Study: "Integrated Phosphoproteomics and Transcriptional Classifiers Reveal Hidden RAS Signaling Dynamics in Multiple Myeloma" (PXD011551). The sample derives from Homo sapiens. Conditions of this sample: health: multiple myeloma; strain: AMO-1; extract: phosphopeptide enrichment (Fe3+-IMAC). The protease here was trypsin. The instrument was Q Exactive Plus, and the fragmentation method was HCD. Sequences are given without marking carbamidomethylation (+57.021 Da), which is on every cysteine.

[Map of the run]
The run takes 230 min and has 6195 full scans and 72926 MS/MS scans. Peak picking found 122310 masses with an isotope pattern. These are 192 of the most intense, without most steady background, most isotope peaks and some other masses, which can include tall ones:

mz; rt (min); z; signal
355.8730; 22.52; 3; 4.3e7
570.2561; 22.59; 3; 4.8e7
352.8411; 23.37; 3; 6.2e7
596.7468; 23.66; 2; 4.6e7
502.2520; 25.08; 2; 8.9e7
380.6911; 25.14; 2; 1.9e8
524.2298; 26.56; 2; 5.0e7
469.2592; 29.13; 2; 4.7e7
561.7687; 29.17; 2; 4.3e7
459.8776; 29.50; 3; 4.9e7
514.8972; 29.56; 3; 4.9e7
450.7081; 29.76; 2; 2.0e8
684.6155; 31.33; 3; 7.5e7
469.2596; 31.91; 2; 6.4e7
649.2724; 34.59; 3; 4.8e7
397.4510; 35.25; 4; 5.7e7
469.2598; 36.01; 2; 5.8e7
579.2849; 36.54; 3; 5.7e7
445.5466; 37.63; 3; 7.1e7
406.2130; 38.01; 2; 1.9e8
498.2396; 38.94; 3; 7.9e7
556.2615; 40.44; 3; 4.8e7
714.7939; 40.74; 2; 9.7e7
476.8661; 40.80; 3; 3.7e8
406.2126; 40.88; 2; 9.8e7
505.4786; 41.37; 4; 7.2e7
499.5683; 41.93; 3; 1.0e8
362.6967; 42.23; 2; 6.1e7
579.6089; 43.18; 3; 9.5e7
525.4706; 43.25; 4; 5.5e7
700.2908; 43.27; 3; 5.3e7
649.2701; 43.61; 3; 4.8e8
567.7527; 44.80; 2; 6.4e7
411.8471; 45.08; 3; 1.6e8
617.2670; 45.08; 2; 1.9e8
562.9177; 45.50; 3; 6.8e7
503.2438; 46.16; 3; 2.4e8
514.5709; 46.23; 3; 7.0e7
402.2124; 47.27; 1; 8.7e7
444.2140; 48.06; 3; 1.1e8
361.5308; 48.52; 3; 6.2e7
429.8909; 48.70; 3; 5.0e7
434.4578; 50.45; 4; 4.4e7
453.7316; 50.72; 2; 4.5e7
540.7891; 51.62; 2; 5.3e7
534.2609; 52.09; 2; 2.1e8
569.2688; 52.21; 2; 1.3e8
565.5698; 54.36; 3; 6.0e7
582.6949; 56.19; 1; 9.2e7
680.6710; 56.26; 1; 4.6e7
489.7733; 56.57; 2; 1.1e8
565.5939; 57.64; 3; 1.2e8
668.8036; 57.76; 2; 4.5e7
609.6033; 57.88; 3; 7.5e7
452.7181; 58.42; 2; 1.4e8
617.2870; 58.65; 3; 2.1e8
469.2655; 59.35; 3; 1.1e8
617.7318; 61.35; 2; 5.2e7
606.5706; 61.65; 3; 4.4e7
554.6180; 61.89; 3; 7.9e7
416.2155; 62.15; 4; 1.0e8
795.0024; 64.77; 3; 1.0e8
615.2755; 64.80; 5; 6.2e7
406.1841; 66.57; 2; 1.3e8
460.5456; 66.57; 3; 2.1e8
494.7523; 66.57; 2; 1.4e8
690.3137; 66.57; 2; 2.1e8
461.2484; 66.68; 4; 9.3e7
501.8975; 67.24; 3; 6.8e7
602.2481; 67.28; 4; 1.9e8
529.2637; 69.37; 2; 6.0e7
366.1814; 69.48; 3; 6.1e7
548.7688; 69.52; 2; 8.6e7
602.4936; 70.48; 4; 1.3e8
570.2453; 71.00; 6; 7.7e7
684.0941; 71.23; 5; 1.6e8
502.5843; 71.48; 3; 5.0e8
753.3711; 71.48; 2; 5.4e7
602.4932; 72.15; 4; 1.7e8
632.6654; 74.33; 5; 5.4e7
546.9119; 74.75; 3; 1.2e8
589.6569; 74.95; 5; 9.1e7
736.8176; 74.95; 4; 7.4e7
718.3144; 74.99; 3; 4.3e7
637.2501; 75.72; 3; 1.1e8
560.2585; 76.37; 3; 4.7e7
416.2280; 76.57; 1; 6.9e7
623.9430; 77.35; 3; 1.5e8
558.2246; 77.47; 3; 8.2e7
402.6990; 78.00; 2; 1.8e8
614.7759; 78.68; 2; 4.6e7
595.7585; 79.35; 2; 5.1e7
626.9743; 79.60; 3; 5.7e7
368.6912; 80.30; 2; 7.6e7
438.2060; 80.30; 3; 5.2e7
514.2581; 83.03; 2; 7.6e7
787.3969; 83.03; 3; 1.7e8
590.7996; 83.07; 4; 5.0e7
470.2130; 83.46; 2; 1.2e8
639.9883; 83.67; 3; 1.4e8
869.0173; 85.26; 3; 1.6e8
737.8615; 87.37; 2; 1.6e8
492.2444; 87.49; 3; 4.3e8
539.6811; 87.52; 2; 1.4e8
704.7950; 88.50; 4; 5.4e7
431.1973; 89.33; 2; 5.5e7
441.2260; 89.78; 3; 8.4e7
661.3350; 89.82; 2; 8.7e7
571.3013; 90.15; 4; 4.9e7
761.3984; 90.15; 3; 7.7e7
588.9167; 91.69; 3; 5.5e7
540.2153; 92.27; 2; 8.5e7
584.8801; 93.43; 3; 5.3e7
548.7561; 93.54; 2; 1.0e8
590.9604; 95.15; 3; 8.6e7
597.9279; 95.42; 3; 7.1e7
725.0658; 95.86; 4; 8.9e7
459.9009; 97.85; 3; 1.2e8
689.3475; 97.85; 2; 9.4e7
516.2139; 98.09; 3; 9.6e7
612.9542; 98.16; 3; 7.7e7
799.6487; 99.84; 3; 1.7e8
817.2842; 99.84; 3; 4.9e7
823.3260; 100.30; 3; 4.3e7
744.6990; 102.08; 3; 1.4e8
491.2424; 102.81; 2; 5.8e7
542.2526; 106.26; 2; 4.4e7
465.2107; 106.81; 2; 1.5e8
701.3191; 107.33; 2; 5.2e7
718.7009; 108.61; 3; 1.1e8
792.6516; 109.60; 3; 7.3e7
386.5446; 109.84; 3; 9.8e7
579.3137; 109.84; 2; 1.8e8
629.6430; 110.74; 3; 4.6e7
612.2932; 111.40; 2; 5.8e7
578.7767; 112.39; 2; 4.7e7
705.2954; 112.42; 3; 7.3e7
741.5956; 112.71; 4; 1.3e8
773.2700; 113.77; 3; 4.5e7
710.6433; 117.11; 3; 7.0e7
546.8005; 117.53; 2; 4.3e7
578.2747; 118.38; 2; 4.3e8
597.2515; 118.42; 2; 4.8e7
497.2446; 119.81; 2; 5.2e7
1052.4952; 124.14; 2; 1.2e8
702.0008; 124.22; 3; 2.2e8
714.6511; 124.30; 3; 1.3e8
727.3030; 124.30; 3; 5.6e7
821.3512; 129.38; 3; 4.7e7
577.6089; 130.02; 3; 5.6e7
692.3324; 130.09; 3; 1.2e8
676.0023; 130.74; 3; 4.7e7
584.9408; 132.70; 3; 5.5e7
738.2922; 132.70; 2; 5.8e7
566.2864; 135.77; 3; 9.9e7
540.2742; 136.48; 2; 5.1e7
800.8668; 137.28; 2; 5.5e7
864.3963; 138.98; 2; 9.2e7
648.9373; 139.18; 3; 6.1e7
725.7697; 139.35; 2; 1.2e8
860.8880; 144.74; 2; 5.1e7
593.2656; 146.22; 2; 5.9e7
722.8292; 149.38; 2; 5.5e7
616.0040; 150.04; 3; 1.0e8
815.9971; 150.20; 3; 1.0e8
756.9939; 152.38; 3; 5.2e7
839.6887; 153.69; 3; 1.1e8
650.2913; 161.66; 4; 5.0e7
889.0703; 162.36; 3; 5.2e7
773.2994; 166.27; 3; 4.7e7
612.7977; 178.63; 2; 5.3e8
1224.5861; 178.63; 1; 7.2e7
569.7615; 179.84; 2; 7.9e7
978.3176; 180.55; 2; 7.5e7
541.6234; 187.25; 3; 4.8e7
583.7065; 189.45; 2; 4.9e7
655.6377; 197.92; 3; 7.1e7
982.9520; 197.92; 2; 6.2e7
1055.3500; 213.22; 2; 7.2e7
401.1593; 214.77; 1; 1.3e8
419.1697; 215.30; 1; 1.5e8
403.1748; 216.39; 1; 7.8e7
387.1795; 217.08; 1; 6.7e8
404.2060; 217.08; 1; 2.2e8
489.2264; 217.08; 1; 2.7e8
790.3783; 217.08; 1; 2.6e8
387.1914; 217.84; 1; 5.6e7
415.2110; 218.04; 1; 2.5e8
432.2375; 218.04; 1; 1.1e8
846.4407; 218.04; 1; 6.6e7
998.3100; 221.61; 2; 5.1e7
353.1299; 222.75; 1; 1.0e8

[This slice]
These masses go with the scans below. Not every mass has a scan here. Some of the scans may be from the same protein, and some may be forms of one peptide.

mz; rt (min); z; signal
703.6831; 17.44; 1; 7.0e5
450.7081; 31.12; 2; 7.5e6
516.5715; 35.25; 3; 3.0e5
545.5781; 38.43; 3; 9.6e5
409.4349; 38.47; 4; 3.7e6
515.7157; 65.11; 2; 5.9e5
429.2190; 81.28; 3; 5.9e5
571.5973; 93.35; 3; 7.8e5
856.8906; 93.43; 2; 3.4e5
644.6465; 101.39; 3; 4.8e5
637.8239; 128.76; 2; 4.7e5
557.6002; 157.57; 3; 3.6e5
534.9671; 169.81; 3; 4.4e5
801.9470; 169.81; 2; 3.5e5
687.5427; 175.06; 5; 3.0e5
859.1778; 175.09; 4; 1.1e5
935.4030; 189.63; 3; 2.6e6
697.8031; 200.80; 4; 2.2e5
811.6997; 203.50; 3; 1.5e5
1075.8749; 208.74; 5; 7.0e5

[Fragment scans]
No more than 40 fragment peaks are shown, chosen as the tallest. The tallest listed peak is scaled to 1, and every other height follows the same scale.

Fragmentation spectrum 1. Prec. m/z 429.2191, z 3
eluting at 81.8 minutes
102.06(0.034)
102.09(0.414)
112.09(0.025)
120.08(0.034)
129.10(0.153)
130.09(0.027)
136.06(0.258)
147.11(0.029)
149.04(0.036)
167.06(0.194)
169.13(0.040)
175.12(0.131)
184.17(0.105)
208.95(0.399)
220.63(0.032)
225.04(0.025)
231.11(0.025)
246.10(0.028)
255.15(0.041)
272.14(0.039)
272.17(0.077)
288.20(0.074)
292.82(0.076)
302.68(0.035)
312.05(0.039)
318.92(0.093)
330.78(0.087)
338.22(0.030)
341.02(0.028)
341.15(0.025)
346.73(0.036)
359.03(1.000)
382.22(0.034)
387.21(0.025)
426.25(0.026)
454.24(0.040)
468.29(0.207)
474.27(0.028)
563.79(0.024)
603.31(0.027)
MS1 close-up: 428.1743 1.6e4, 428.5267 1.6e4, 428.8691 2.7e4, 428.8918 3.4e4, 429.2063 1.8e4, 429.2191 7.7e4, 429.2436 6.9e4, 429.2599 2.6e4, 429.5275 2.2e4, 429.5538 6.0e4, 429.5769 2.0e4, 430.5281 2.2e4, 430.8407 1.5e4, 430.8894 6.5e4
Identified fragments: 175.12 y1, 272.17 y2, 220.63 y4++, 382.22 b4, 255.15 y2-NH3, 112.09 imm R-NH3
Call: RPGAPSLS(ph)PAPR
Probability: 60%
Alternative assignments: RPGAPS(ph)LSPAPR (confidence 30%)
The doubt is over which residue is modified.
Protein: DDB1- and CUL4-associated factor 10 (DCAF10, Q5QP82)

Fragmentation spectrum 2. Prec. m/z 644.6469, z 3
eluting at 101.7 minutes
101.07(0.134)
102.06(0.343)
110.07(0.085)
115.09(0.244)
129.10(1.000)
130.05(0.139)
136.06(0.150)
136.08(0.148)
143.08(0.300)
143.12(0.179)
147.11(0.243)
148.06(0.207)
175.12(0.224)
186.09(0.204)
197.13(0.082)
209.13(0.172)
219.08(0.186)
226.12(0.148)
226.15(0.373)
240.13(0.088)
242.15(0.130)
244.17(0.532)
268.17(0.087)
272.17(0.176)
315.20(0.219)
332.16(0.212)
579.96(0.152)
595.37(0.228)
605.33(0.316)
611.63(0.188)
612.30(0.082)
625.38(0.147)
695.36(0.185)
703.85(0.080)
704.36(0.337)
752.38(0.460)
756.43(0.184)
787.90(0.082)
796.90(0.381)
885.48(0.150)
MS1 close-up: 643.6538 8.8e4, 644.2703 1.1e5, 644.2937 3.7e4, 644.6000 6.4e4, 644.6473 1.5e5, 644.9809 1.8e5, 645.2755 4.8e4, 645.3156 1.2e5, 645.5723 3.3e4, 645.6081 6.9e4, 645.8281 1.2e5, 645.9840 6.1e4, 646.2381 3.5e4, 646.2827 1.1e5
Identified fragments: 147.11 y1, 244.17 y2, 315.20 y3, 756.43 y8, 885.48 y9, 605.33 y13++, 143.08 b2, 242.15 b3, 129.10 y1-H2O, 226.15 y2-H2O, 704.36 y15-H3PO4++, 796.90 y17-H3PO4++, 115.09 a2, 101.07 imm Q, 102.06 imm E
Call: AAVGQES(ph)PGGLEAGNAKAPK
Probability: 90%
Protein: Sister chromatid cohesion protein PDS5 homolog A (PDS5A, Q29RF7)

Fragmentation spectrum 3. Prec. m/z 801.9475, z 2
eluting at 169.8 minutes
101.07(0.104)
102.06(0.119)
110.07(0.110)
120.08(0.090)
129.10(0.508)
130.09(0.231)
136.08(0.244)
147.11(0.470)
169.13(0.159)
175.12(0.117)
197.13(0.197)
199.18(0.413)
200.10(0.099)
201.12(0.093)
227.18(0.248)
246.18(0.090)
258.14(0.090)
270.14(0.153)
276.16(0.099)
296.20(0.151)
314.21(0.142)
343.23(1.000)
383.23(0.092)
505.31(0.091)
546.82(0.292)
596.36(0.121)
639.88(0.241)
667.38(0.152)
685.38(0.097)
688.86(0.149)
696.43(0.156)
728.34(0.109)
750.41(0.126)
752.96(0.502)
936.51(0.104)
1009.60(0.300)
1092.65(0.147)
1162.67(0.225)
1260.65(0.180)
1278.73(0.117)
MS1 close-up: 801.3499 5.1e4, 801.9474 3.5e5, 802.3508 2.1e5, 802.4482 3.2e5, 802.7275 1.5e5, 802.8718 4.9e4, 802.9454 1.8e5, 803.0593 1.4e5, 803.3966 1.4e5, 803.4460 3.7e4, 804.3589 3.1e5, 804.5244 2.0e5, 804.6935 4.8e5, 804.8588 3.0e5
Identified fragments: 147.11 y1, 246.18 y2, 343.23 y3, 685.38 y6, 1009.60 y9, 505.31 y9++, 688.86 y12++, 227.18 b2, 314.21 b3, 1260.65 b11, 129.10 y1-H2O, 130.09 y1-NH3, 667.38 y6-H2O, 1092.65 y10-H3PO4, 546.82 y10-H3PO4++, 596.36 y11-H3PO4++, 1278.73 y12-H3PO4, 639.88 y12-H3PO4++, 296.20 b3-H2O, 1162.67 b11-H3PO4, 199.18 a2, 752.96 precursor-H3PO4++, 169.13 int. PV-CO, 197.13 int. PV, 201.12 int. IS
Call: IISVT(ph)PVKNIDPVK
Probability: 99%
Protein: Sister chromatid cohesion protein PDS5 homolog A (PDS5A, Q29RF7)

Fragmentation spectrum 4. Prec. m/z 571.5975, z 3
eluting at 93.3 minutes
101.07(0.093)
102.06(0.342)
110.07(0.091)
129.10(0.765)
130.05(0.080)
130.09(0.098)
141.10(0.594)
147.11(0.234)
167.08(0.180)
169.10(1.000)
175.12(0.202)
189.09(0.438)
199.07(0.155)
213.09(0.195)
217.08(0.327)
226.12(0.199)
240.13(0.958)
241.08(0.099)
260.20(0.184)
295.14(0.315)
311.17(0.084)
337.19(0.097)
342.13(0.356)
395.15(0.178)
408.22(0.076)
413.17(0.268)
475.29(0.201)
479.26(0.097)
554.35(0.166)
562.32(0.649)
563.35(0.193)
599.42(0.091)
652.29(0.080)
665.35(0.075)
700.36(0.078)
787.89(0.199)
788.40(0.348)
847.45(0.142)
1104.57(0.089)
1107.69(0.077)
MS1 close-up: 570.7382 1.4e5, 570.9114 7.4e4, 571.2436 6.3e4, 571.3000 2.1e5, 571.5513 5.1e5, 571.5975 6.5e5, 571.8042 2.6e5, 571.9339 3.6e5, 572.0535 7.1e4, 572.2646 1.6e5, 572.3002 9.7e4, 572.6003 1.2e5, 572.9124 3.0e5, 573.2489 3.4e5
Identified fragments: 147.11 y1, 260.20 y2, 475.29 y4, 562.32 y5, 847.45 y8, 665.35 y12++, 217.08 b2, 129.10 y1-H2O, 130.09 y1-NH3, 199.07 b2-H2O, 189.09 a2, 101.07 imm Q, 102.06 imm E
Call: SES(ph)PQKEDGLSSQLK
Probability: 90%
Alternative assignments: S(ph)ESPQKEDGLSSQLK (confidence 10%)
The doubt is over which residue is modified.
Protein: Msx2-interacting protein (SPEN, Q96T58)

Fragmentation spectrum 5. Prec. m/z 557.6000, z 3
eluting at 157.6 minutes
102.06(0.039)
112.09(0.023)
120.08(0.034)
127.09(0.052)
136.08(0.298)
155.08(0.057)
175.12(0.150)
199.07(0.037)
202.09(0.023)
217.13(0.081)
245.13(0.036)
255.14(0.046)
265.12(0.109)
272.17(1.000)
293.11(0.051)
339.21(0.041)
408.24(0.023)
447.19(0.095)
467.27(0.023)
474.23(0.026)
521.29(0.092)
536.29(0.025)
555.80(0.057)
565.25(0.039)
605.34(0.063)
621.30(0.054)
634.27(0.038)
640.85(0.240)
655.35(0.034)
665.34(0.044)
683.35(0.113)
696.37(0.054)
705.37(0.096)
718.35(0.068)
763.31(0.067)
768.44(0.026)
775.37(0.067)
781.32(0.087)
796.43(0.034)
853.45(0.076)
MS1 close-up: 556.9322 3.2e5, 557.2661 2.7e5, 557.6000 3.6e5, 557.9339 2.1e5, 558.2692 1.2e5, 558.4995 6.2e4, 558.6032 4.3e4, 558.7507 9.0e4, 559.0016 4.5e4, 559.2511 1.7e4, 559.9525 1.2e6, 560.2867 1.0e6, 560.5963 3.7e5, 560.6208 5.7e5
Identified fragments: 175.12 y1, 408.24 y6++, 521.29 y8++, 293.11 b2, 555.80 y9-H3PO4++, 605.34 y10-H3PO4++, 640.85 y11-H3PO4++, 705.37 y12-H3PO4++, 265.12 a2, 102.06 imm E, 112.09 imm R-NH3, 136.08 imm Y
Call: YEAVS(ph)PERLELER
Probability: 90%
Protein: Mastermind-like protein 1 (MAML1, Q92585)

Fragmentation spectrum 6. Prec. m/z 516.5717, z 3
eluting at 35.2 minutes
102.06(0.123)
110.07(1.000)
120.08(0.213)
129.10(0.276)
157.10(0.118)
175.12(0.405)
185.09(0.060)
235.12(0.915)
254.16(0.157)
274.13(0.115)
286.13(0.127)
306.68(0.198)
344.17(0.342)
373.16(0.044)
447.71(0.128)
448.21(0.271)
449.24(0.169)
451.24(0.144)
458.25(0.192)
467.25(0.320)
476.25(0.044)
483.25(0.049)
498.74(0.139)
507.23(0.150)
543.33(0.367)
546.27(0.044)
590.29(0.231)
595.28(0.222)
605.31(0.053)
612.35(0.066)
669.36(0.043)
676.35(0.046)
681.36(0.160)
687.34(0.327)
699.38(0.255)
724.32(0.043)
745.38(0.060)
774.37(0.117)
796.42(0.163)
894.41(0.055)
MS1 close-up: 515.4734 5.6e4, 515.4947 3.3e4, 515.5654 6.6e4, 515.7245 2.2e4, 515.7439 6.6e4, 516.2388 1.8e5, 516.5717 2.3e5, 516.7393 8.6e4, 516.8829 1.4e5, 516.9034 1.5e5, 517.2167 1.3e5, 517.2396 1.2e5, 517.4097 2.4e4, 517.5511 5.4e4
Identified fragments: 175.12 y1, 590.29 y5, 687.34 y6, 344.17 y6++, 774.37 y7, 254.16 b2, 451.24 b4-H3PO4, 605.31 b6-H3PO4, 676.35 b7-H3PO4, 102.06 imm E
Call: RPQS(ph)PGASPSQAER
Probability: 99%
Protein: Msx2-interacting protein (SPEN, Q96T58)

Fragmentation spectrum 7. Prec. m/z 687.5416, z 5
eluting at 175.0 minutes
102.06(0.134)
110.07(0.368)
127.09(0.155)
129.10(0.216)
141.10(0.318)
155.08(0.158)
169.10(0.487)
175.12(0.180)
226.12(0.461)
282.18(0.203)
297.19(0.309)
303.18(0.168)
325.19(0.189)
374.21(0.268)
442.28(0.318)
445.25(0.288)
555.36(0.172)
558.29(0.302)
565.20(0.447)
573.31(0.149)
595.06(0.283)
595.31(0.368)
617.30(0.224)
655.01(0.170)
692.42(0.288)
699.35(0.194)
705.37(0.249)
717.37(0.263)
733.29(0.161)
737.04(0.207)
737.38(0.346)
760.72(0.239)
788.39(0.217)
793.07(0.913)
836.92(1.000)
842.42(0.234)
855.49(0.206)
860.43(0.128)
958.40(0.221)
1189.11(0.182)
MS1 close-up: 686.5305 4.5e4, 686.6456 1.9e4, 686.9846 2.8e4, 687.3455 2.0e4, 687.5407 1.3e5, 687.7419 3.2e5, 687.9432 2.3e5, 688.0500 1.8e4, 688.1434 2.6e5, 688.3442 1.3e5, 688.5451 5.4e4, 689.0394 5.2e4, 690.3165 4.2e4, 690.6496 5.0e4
Identified fragments: 175.12 y1, 442.28 y4, 555.36 y5, 692.42 y6, 855.49 y7, 788.39 y13++, 836.92 y14++, 558.29 y14+++, 699.35 y18+++, 737.04 y19+++, 760.72 y20+++, 1189.11 y21++, 793.07 y21+++, 565.20 b5, 733.29 b7, 958.40 b10, 860.43 b10-H3PO4, 141.10 int. PA-CO, 169.10 int. PA, 226.12 int. PQ, 282.18 int. PAL, 325.19 int. PAGV, 102.06 imm E, 110.07 imm H, 737.38 y19+++ iso1
Call: AST(ph)PQPAPAGVPALASQHPPEEEVHYHLPVAR
Probability: 65%
Alternative assignments: AS(ph)TPQPAPAGVPALASQHPPEEEVHYHLPVAR (confidence 25%)
The doubt is over which residue is modified.
Protein: Msx2-interacting protein (SPEN, Q96T58)

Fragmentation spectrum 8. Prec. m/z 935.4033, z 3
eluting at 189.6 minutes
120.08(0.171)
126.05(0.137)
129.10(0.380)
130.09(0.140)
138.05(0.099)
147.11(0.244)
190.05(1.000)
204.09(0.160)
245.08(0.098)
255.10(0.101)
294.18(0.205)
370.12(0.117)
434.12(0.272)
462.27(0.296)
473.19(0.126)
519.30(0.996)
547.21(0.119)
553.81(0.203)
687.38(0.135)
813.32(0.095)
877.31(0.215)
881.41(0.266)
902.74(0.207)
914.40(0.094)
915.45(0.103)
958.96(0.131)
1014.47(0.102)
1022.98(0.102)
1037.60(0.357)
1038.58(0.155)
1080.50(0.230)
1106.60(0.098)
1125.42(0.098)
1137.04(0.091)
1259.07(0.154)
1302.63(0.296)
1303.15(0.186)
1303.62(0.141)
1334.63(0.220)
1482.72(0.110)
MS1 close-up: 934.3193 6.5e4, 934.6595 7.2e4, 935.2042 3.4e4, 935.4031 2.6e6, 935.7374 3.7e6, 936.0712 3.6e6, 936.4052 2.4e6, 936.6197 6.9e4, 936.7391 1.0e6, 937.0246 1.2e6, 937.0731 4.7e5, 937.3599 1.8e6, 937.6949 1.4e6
Identified fragments: 147.11 y1, 294.18 y2, 462.27 y4, 687.38 y6, 1037.60 y9, 519.30 y9++, 1125.42 b9, 129.10 y1-H2O, 130.09 y1-NH3, 553.81 y10-H3PO4++, 902.74 precursor-H3PO4+++, 473.19 int. EDLD, 120.08 imm F
Call: M(ox)EDLDQS(ph)PLVSSSDS(ph)PPRPQPAFK
Probability: 80%
Protein: Reticulon-4 (RTN4, Q9NQC3), if the peptide is right

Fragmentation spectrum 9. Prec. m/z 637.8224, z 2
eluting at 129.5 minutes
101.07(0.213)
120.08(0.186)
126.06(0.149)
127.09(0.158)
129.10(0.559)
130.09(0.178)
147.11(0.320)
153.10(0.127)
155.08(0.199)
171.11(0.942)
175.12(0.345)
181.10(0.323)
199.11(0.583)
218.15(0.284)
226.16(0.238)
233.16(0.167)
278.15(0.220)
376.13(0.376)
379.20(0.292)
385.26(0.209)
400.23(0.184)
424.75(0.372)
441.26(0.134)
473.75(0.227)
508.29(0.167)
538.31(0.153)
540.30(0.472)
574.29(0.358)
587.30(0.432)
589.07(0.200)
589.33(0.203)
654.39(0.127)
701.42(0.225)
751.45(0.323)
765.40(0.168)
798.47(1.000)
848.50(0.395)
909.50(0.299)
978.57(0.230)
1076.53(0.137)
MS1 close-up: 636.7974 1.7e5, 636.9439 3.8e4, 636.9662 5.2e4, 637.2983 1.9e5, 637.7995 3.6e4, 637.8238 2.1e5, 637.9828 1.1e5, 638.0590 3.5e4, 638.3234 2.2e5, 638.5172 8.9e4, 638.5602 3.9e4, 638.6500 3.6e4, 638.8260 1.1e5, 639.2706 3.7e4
Identified fragments: 147.11 y1, 218.15 y2, 701.42 y7, 798.47 y8, 1076.53 y10, 587.30 y11++, 199.11 b2, 129.10 y1-H2O, 130.09 y1-NH3, 441.26 y9-H3PO4++, 978.57 y10-H3PO4, 538.31 y11-H3PO4++, 181.10 b2-H2O, 278.15 b3-H2O, 379.20 b4-H3PO4, 171.11 a2, 376.13 int. PPT(ph)
Call: TPPT(ph)PPSSIVAK
Probability: 99%
Protein: PHD finger protein 12 (PHF12, Q96QT6)

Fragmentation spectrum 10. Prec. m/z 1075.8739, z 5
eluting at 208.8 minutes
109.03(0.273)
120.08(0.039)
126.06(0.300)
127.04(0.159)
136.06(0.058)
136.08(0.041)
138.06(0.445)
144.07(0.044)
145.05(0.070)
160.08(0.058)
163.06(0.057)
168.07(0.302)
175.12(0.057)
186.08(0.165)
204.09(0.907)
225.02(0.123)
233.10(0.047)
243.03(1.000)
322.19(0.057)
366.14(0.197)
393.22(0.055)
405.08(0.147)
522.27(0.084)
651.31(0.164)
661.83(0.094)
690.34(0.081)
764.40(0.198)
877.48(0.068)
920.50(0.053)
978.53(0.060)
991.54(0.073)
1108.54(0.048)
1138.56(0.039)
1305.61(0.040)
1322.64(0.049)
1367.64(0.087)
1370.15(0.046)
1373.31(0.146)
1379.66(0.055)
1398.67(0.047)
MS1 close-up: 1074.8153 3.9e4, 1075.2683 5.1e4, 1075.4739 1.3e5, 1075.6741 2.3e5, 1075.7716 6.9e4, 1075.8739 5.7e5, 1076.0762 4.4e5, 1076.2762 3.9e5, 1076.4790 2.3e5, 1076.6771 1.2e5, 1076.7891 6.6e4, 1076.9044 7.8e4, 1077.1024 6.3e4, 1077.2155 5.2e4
Identified fragments: no ion series assigned
Call: not identified

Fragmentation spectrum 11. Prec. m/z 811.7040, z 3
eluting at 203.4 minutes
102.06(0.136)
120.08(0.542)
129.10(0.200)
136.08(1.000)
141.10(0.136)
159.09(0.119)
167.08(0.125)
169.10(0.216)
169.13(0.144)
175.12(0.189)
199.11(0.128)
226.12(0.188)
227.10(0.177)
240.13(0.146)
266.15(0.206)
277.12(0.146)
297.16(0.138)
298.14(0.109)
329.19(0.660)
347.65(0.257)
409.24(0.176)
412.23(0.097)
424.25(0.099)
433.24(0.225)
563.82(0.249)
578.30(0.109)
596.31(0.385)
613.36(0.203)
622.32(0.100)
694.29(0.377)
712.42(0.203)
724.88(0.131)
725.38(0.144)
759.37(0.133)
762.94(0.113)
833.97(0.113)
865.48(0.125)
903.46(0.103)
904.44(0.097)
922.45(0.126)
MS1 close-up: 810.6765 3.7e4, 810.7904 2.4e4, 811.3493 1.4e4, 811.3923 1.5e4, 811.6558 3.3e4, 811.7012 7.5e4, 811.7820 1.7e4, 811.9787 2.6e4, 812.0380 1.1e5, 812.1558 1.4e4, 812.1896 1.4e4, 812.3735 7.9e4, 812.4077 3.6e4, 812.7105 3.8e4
Identified fragments: 175.12 y1, 329.19 y3, 694.29 y6, 347.65 y6++, 903.46 b8, 412.23 y4-H3PO4, 596.31 y6-H3PO4, 759.37 y7-H3PO4, 240.13 b2-NH3, 120.08 b2-H2O++, 277.12 int. FE, 102.06 imm E, 136.08 imm Y
Call: QKDFLDGVYAFEYYPST(ph)PGR
Probability: 85%
Protein: Filamin-B (FLNB, O75369)

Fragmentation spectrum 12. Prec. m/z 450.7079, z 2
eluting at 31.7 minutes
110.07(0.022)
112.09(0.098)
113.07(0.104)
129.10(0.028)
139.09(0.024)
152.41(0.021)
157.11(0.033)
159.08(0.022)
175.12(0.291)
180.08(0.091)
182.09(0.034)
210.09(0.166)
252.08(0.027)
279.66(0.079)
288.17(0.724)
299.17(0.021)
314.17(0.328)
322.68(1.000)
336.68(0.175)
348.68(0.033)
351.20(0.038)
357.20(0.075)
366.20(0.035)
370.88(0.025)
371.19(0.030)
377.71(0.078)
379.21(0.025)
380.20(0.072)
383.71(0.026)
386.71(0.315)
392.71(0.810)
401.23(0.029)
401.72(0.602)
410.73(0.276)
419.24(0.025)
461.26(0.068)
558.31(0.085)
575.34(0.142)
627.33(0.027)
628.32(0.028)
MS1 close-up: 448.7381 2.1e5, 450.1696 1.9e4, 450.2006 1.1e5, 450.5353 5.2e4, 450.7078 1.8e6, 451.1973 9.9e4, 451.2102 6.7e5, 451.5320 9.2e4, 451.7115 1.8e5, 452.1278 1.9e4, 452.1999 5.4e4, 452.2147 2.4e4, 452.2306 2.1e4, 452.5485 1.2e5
Identified fragments: 175.12 y1, 419.24 y3, 575.34 y4, 288.17 y4++, 159.08 b2, 157.11 y1-H2O, 401.23 y3-H2O, 558.31 y4-NH3, 279.66 y4-NH3++, 322.68 y5-H3PO4++, 366.20 y6-H3PO4++, 628.32 b6-H3PO4, 401.72 precursor-H3PO4++, 112.09 imm R-NH3
Call: ASS(ph)RPFR
Probability: 98%
Protein: Transmembrane channel-like protein 8 (TMC8, Q8IU68)

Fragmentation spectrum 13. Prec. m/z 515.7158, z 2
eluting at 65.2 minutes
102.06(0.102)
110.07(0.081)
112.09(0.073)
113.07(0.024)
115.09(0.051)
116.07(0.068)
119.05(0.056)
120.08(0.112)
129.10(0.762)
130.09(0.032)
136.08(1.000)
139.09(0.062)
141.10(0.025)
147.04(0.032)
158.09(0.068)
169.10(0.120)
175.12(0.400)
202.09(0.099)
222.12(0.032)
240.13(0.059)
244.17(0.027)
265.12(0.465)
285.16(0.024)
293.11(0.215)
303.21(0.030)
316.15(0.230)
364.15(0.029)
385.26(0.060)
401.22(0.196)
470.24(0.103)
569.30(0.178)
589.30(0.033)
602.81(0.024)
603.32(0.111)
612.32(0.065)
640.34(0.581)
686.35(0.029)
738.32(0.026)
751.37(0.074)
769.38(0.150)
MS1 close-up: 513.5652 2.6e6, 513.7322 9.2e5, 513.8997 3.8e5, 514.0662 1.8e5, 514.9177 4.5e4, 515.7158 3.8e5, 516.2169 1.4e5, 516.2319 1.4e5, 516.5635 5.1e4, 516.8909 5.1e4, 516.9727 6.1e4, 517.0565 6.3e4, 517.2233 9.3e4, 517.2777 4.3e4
Identified fragments: 175.12 y1, 401.22 y3, 738.32 y6, 293.11 b2, 364.15 b3, 158.09 y1-NH3, 470.24 y4-H3PO4, 569.30 y5-H3PO4, 285.16 y5-H3PO4++, 640.34 y6-H3PO4, 769.38 y7-H3PO4, 265.12 a2, 102.06 imm E, 112.09 imm R-NH3, 136.08 imm Y
Call: YEAVS(ph)PER
Probability: 99%
Protein: Mastermind-like protein 1 (MAML1, Q92585)

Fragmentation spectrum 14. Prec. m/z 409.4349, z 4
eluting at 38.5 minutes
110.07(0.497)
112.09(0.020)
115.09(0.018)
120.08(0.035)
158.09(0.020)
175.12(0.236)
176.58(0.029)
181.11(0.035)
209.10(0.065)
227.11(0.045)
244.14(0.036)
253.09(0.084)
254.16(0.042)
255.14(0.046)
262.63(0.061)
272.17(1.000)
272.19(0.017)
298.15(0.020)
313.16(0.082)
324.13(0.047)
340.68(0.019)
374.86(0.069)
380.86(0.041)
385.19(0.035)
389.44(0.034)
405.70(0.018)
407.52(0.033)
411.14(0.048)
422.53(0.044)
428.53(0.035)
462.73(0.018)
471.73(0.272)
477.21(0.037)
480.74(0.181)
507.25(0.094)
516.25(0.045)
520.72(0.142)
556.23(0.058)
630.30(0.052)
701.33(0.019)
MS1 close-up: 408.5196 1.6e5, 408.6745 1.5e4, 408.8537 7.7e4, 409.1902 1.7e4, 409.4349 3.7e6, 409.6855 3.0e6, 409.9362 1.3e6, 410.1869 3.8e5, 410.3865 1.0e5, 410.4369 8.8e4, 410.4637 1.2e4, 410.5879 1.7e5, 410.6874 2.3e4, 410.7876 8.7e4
Identified fragments: 175.12 y1, 272.17 y2, 262.63 y4++, 298.15 y5++, 507.25 y8++, 244.14 b2, 411.14 b3, 520.72 b8++, 556.23 b9++, 158.09 y1-NH3, 254.16 y2-H2O, 255.14 y2-NH3, 227.11 b2-NH3, 313.16 b3-H3PO4, 340.68 b6-H3PO4++, 471.73 b8-H3PO4++, 181.11 int. AH-CO, 209.10 int. AH, 253.09 int. HD, 324.13 int. DAH, 630.30 int. PNRFD, 110.07 imm H, 112.09 imm R-NH3, 120.08 imm F
Call: SRS(ph)PNRFDAHDPR
Probability: 98%
Protein: Msx2-interacting protein (SPEN, Q96T58)

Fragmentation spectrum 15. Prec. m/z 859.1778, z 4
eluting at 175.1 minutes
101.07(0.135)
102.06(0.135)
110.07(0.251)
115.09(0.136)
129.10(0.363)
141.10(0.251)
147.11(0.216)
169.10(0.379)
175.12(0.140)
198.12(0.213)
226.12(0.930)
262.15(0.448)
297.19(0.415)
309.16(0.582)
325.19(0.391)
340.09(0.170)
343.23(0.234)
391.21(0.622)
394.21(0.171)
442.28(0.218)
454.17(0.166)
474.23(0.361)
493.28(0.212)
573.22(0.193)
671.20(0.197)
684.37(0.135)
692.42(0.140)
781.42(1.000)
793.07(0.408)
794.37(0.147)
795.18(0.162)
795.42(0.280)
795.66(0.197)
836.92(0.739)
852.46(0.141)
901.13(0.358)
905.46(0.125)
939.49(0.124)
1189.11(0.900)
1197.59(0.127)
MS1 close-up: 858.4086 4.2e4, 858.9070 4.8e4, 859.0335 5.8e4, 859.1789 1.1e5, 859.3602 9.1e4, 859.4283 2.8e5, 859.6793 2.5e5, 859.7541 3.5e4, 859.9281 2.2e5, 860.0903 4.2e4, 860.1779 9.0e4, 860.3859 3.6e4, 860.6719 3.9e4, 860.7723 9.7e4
Identified fragments: 175.12 y1, 442.28 y4, 692.42 y6, 836.92 y14++, 905.46 y15++, 1189.11 y21++, 793.07 y21+++, 901.13 y25+++, 340.09 b3, 226.12 int. PAG, 325.19 int. PAGV, 394.21 int. PQPA, 493.28 int. PAPAGV, 101.07 imm Q, 102.06 imm E, 110.07 imm H
Call: AST(ph)PQPAPAGVPALASQHPPEEEVHYHLPVAR
Probability: 55%
Alternative assignments: AS(ph)TPQPAPAGVPALASQHPPEEEVHYHLPVAR (confidence 35%)
The doubt is over which residue is modified.
Protein: Msx2-interacting protein (SPEN, Q96T58)

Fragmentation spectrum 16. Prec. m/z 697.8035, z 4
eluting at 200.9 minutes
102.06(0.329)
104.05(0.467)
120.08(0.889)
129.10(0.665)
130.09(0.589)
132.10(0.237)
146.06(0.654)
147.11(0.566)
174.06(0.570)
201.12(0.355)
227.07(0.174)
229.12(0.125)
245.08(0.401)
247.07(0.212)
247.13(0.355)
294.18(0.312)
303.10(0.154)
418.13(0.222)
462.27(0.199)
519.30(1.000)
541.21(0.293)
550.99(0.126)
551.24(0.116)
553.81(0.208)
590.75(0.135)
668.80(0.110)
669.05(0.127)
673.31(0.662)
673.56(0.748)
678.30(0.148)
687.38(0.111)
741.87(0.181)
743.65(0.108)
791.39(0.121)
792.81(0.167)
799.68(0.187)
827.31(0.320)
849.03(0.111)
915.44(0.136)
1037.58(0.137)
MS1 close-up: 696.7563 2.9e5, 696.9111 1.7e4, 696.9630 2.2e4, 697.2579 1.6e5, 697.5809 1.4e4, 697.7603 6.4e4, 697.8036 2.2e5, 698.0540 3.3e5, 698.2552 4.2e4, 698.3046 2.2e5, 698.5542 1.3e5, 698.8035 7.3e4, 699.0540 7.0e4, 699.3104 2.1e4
Identified fragments: 147.11 y1, 294.18 y2, 462.27 y4, 687.38 y6, 1037.58 y9, 519.30 y9++, 129.10 y1-H2O, 130.09 y1-NH3, 553.81 y10-H3PO4++, 741.87 y14-H3PO4++, 673.31 precursor-H3PO4++++, 201.12 int. DL-CO, 227.07 int. ED-H2O, 229.12 int. DL, 245.08 int. ED, 102.06 imm E, 104.05 imm M, 120.08 imm F, 673.56 precursor-H3PO4++++ iso1
Call: MEDLDQS(ph)PLVSSSDS(ph)PPRPQPAFK
Probability: 70%
Alternative assignments: MEDLDQS(ph)PLVS(ph)SSDSPPRPQPAFK (confidence 5%)
The doubt is over which residue is modified.
Protein: Reticulon-4 (RTN4, Q9NQC3), if the peptide is right

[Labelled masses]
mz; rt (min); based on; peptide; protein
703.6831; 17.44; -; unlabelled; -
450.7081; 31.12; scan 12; ASS(ph)RPFR; TMC8
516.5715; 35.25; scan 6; RPQS(ph)PGASPSQAER; SPEN
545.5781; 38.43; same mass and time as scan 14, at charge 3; SRS(ph)PNRFDAHDPR; SPEN
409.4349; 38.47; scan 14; SRS(ph)PNRFDAHDPR; SPEN
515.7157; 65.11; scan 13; YEAVS(ph)PER; MAML1
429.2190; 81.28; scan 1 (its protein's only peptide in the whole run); RPGAPSLS(ph)PAPR (site uncertain); DCAF10 (rests on one peptide)
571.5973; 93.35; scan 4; SES(ph)PQKEDGLSSQLK (site uncertain); SPEN
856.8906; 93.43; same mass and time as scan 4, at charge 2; SES(ph)PQKEDGLSSQLK (site uncertain); SPEN
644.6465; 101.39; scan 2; AAVGQES(ph)PGGLEAGNAKAPK; PDS5A
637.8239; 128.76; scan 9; TPPT(ph)PPSSIVAK; PHF12
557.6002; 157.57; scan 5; YEAVS(ph)PERLELER; MAML1
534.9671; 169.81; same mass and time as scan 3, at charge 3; IISVT(ph)PVKNIDPVK; PDS5A
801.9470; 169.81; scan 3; IISVT(ph)PVKNIDPVK; PDS5A
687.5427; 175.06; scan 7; AST(ph)PQPAPAGVPALASQHPPEEEVHYHLPVAR (site uncertain); SPEN
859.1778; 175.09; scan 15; AST(ph)PQPAPAGVPALASQHPPEEEVHYHLPVAR (site uncertain); SPEN
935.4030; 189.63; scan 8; M(ox)EDLDQS(ph)PLVSSSDS(ph)PPRPQPAFK (uncertain); RTN4, if the peptide is right
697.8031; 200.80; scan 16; MEDLDQS(ph)PLVSSSDS(ph)PPRPQPAFK (uncertain); RTN4, if the peptide is right
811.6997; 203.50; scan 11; QKDFLDGVYAFEYYPST(ph)PGR; FLNB
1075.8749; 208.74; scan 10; unlabelled; -

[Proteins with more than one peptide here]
- Scans 2 and 3: 2 peptides of Sister chromatid cohesion protein PDS5 homolog A (PDS5A, Q29RF7). These scans cover residues 1204-1217 and 1299-1318 of its 1337 residues.
- Scans 4, 6, 7, 14 and 15: 4 peptides of Msx2-interacting protein (SPEN, Q96T58). These scans cover residues 188-200, 733-746, 2124-2138 and 3137-3168 of its 3664 residues.
- Scans 5 and 13: 2 peptides of Mastermind-like protein 1 (MAML1, Q92585). These scans cover residues 41-53 of its 1016 residues.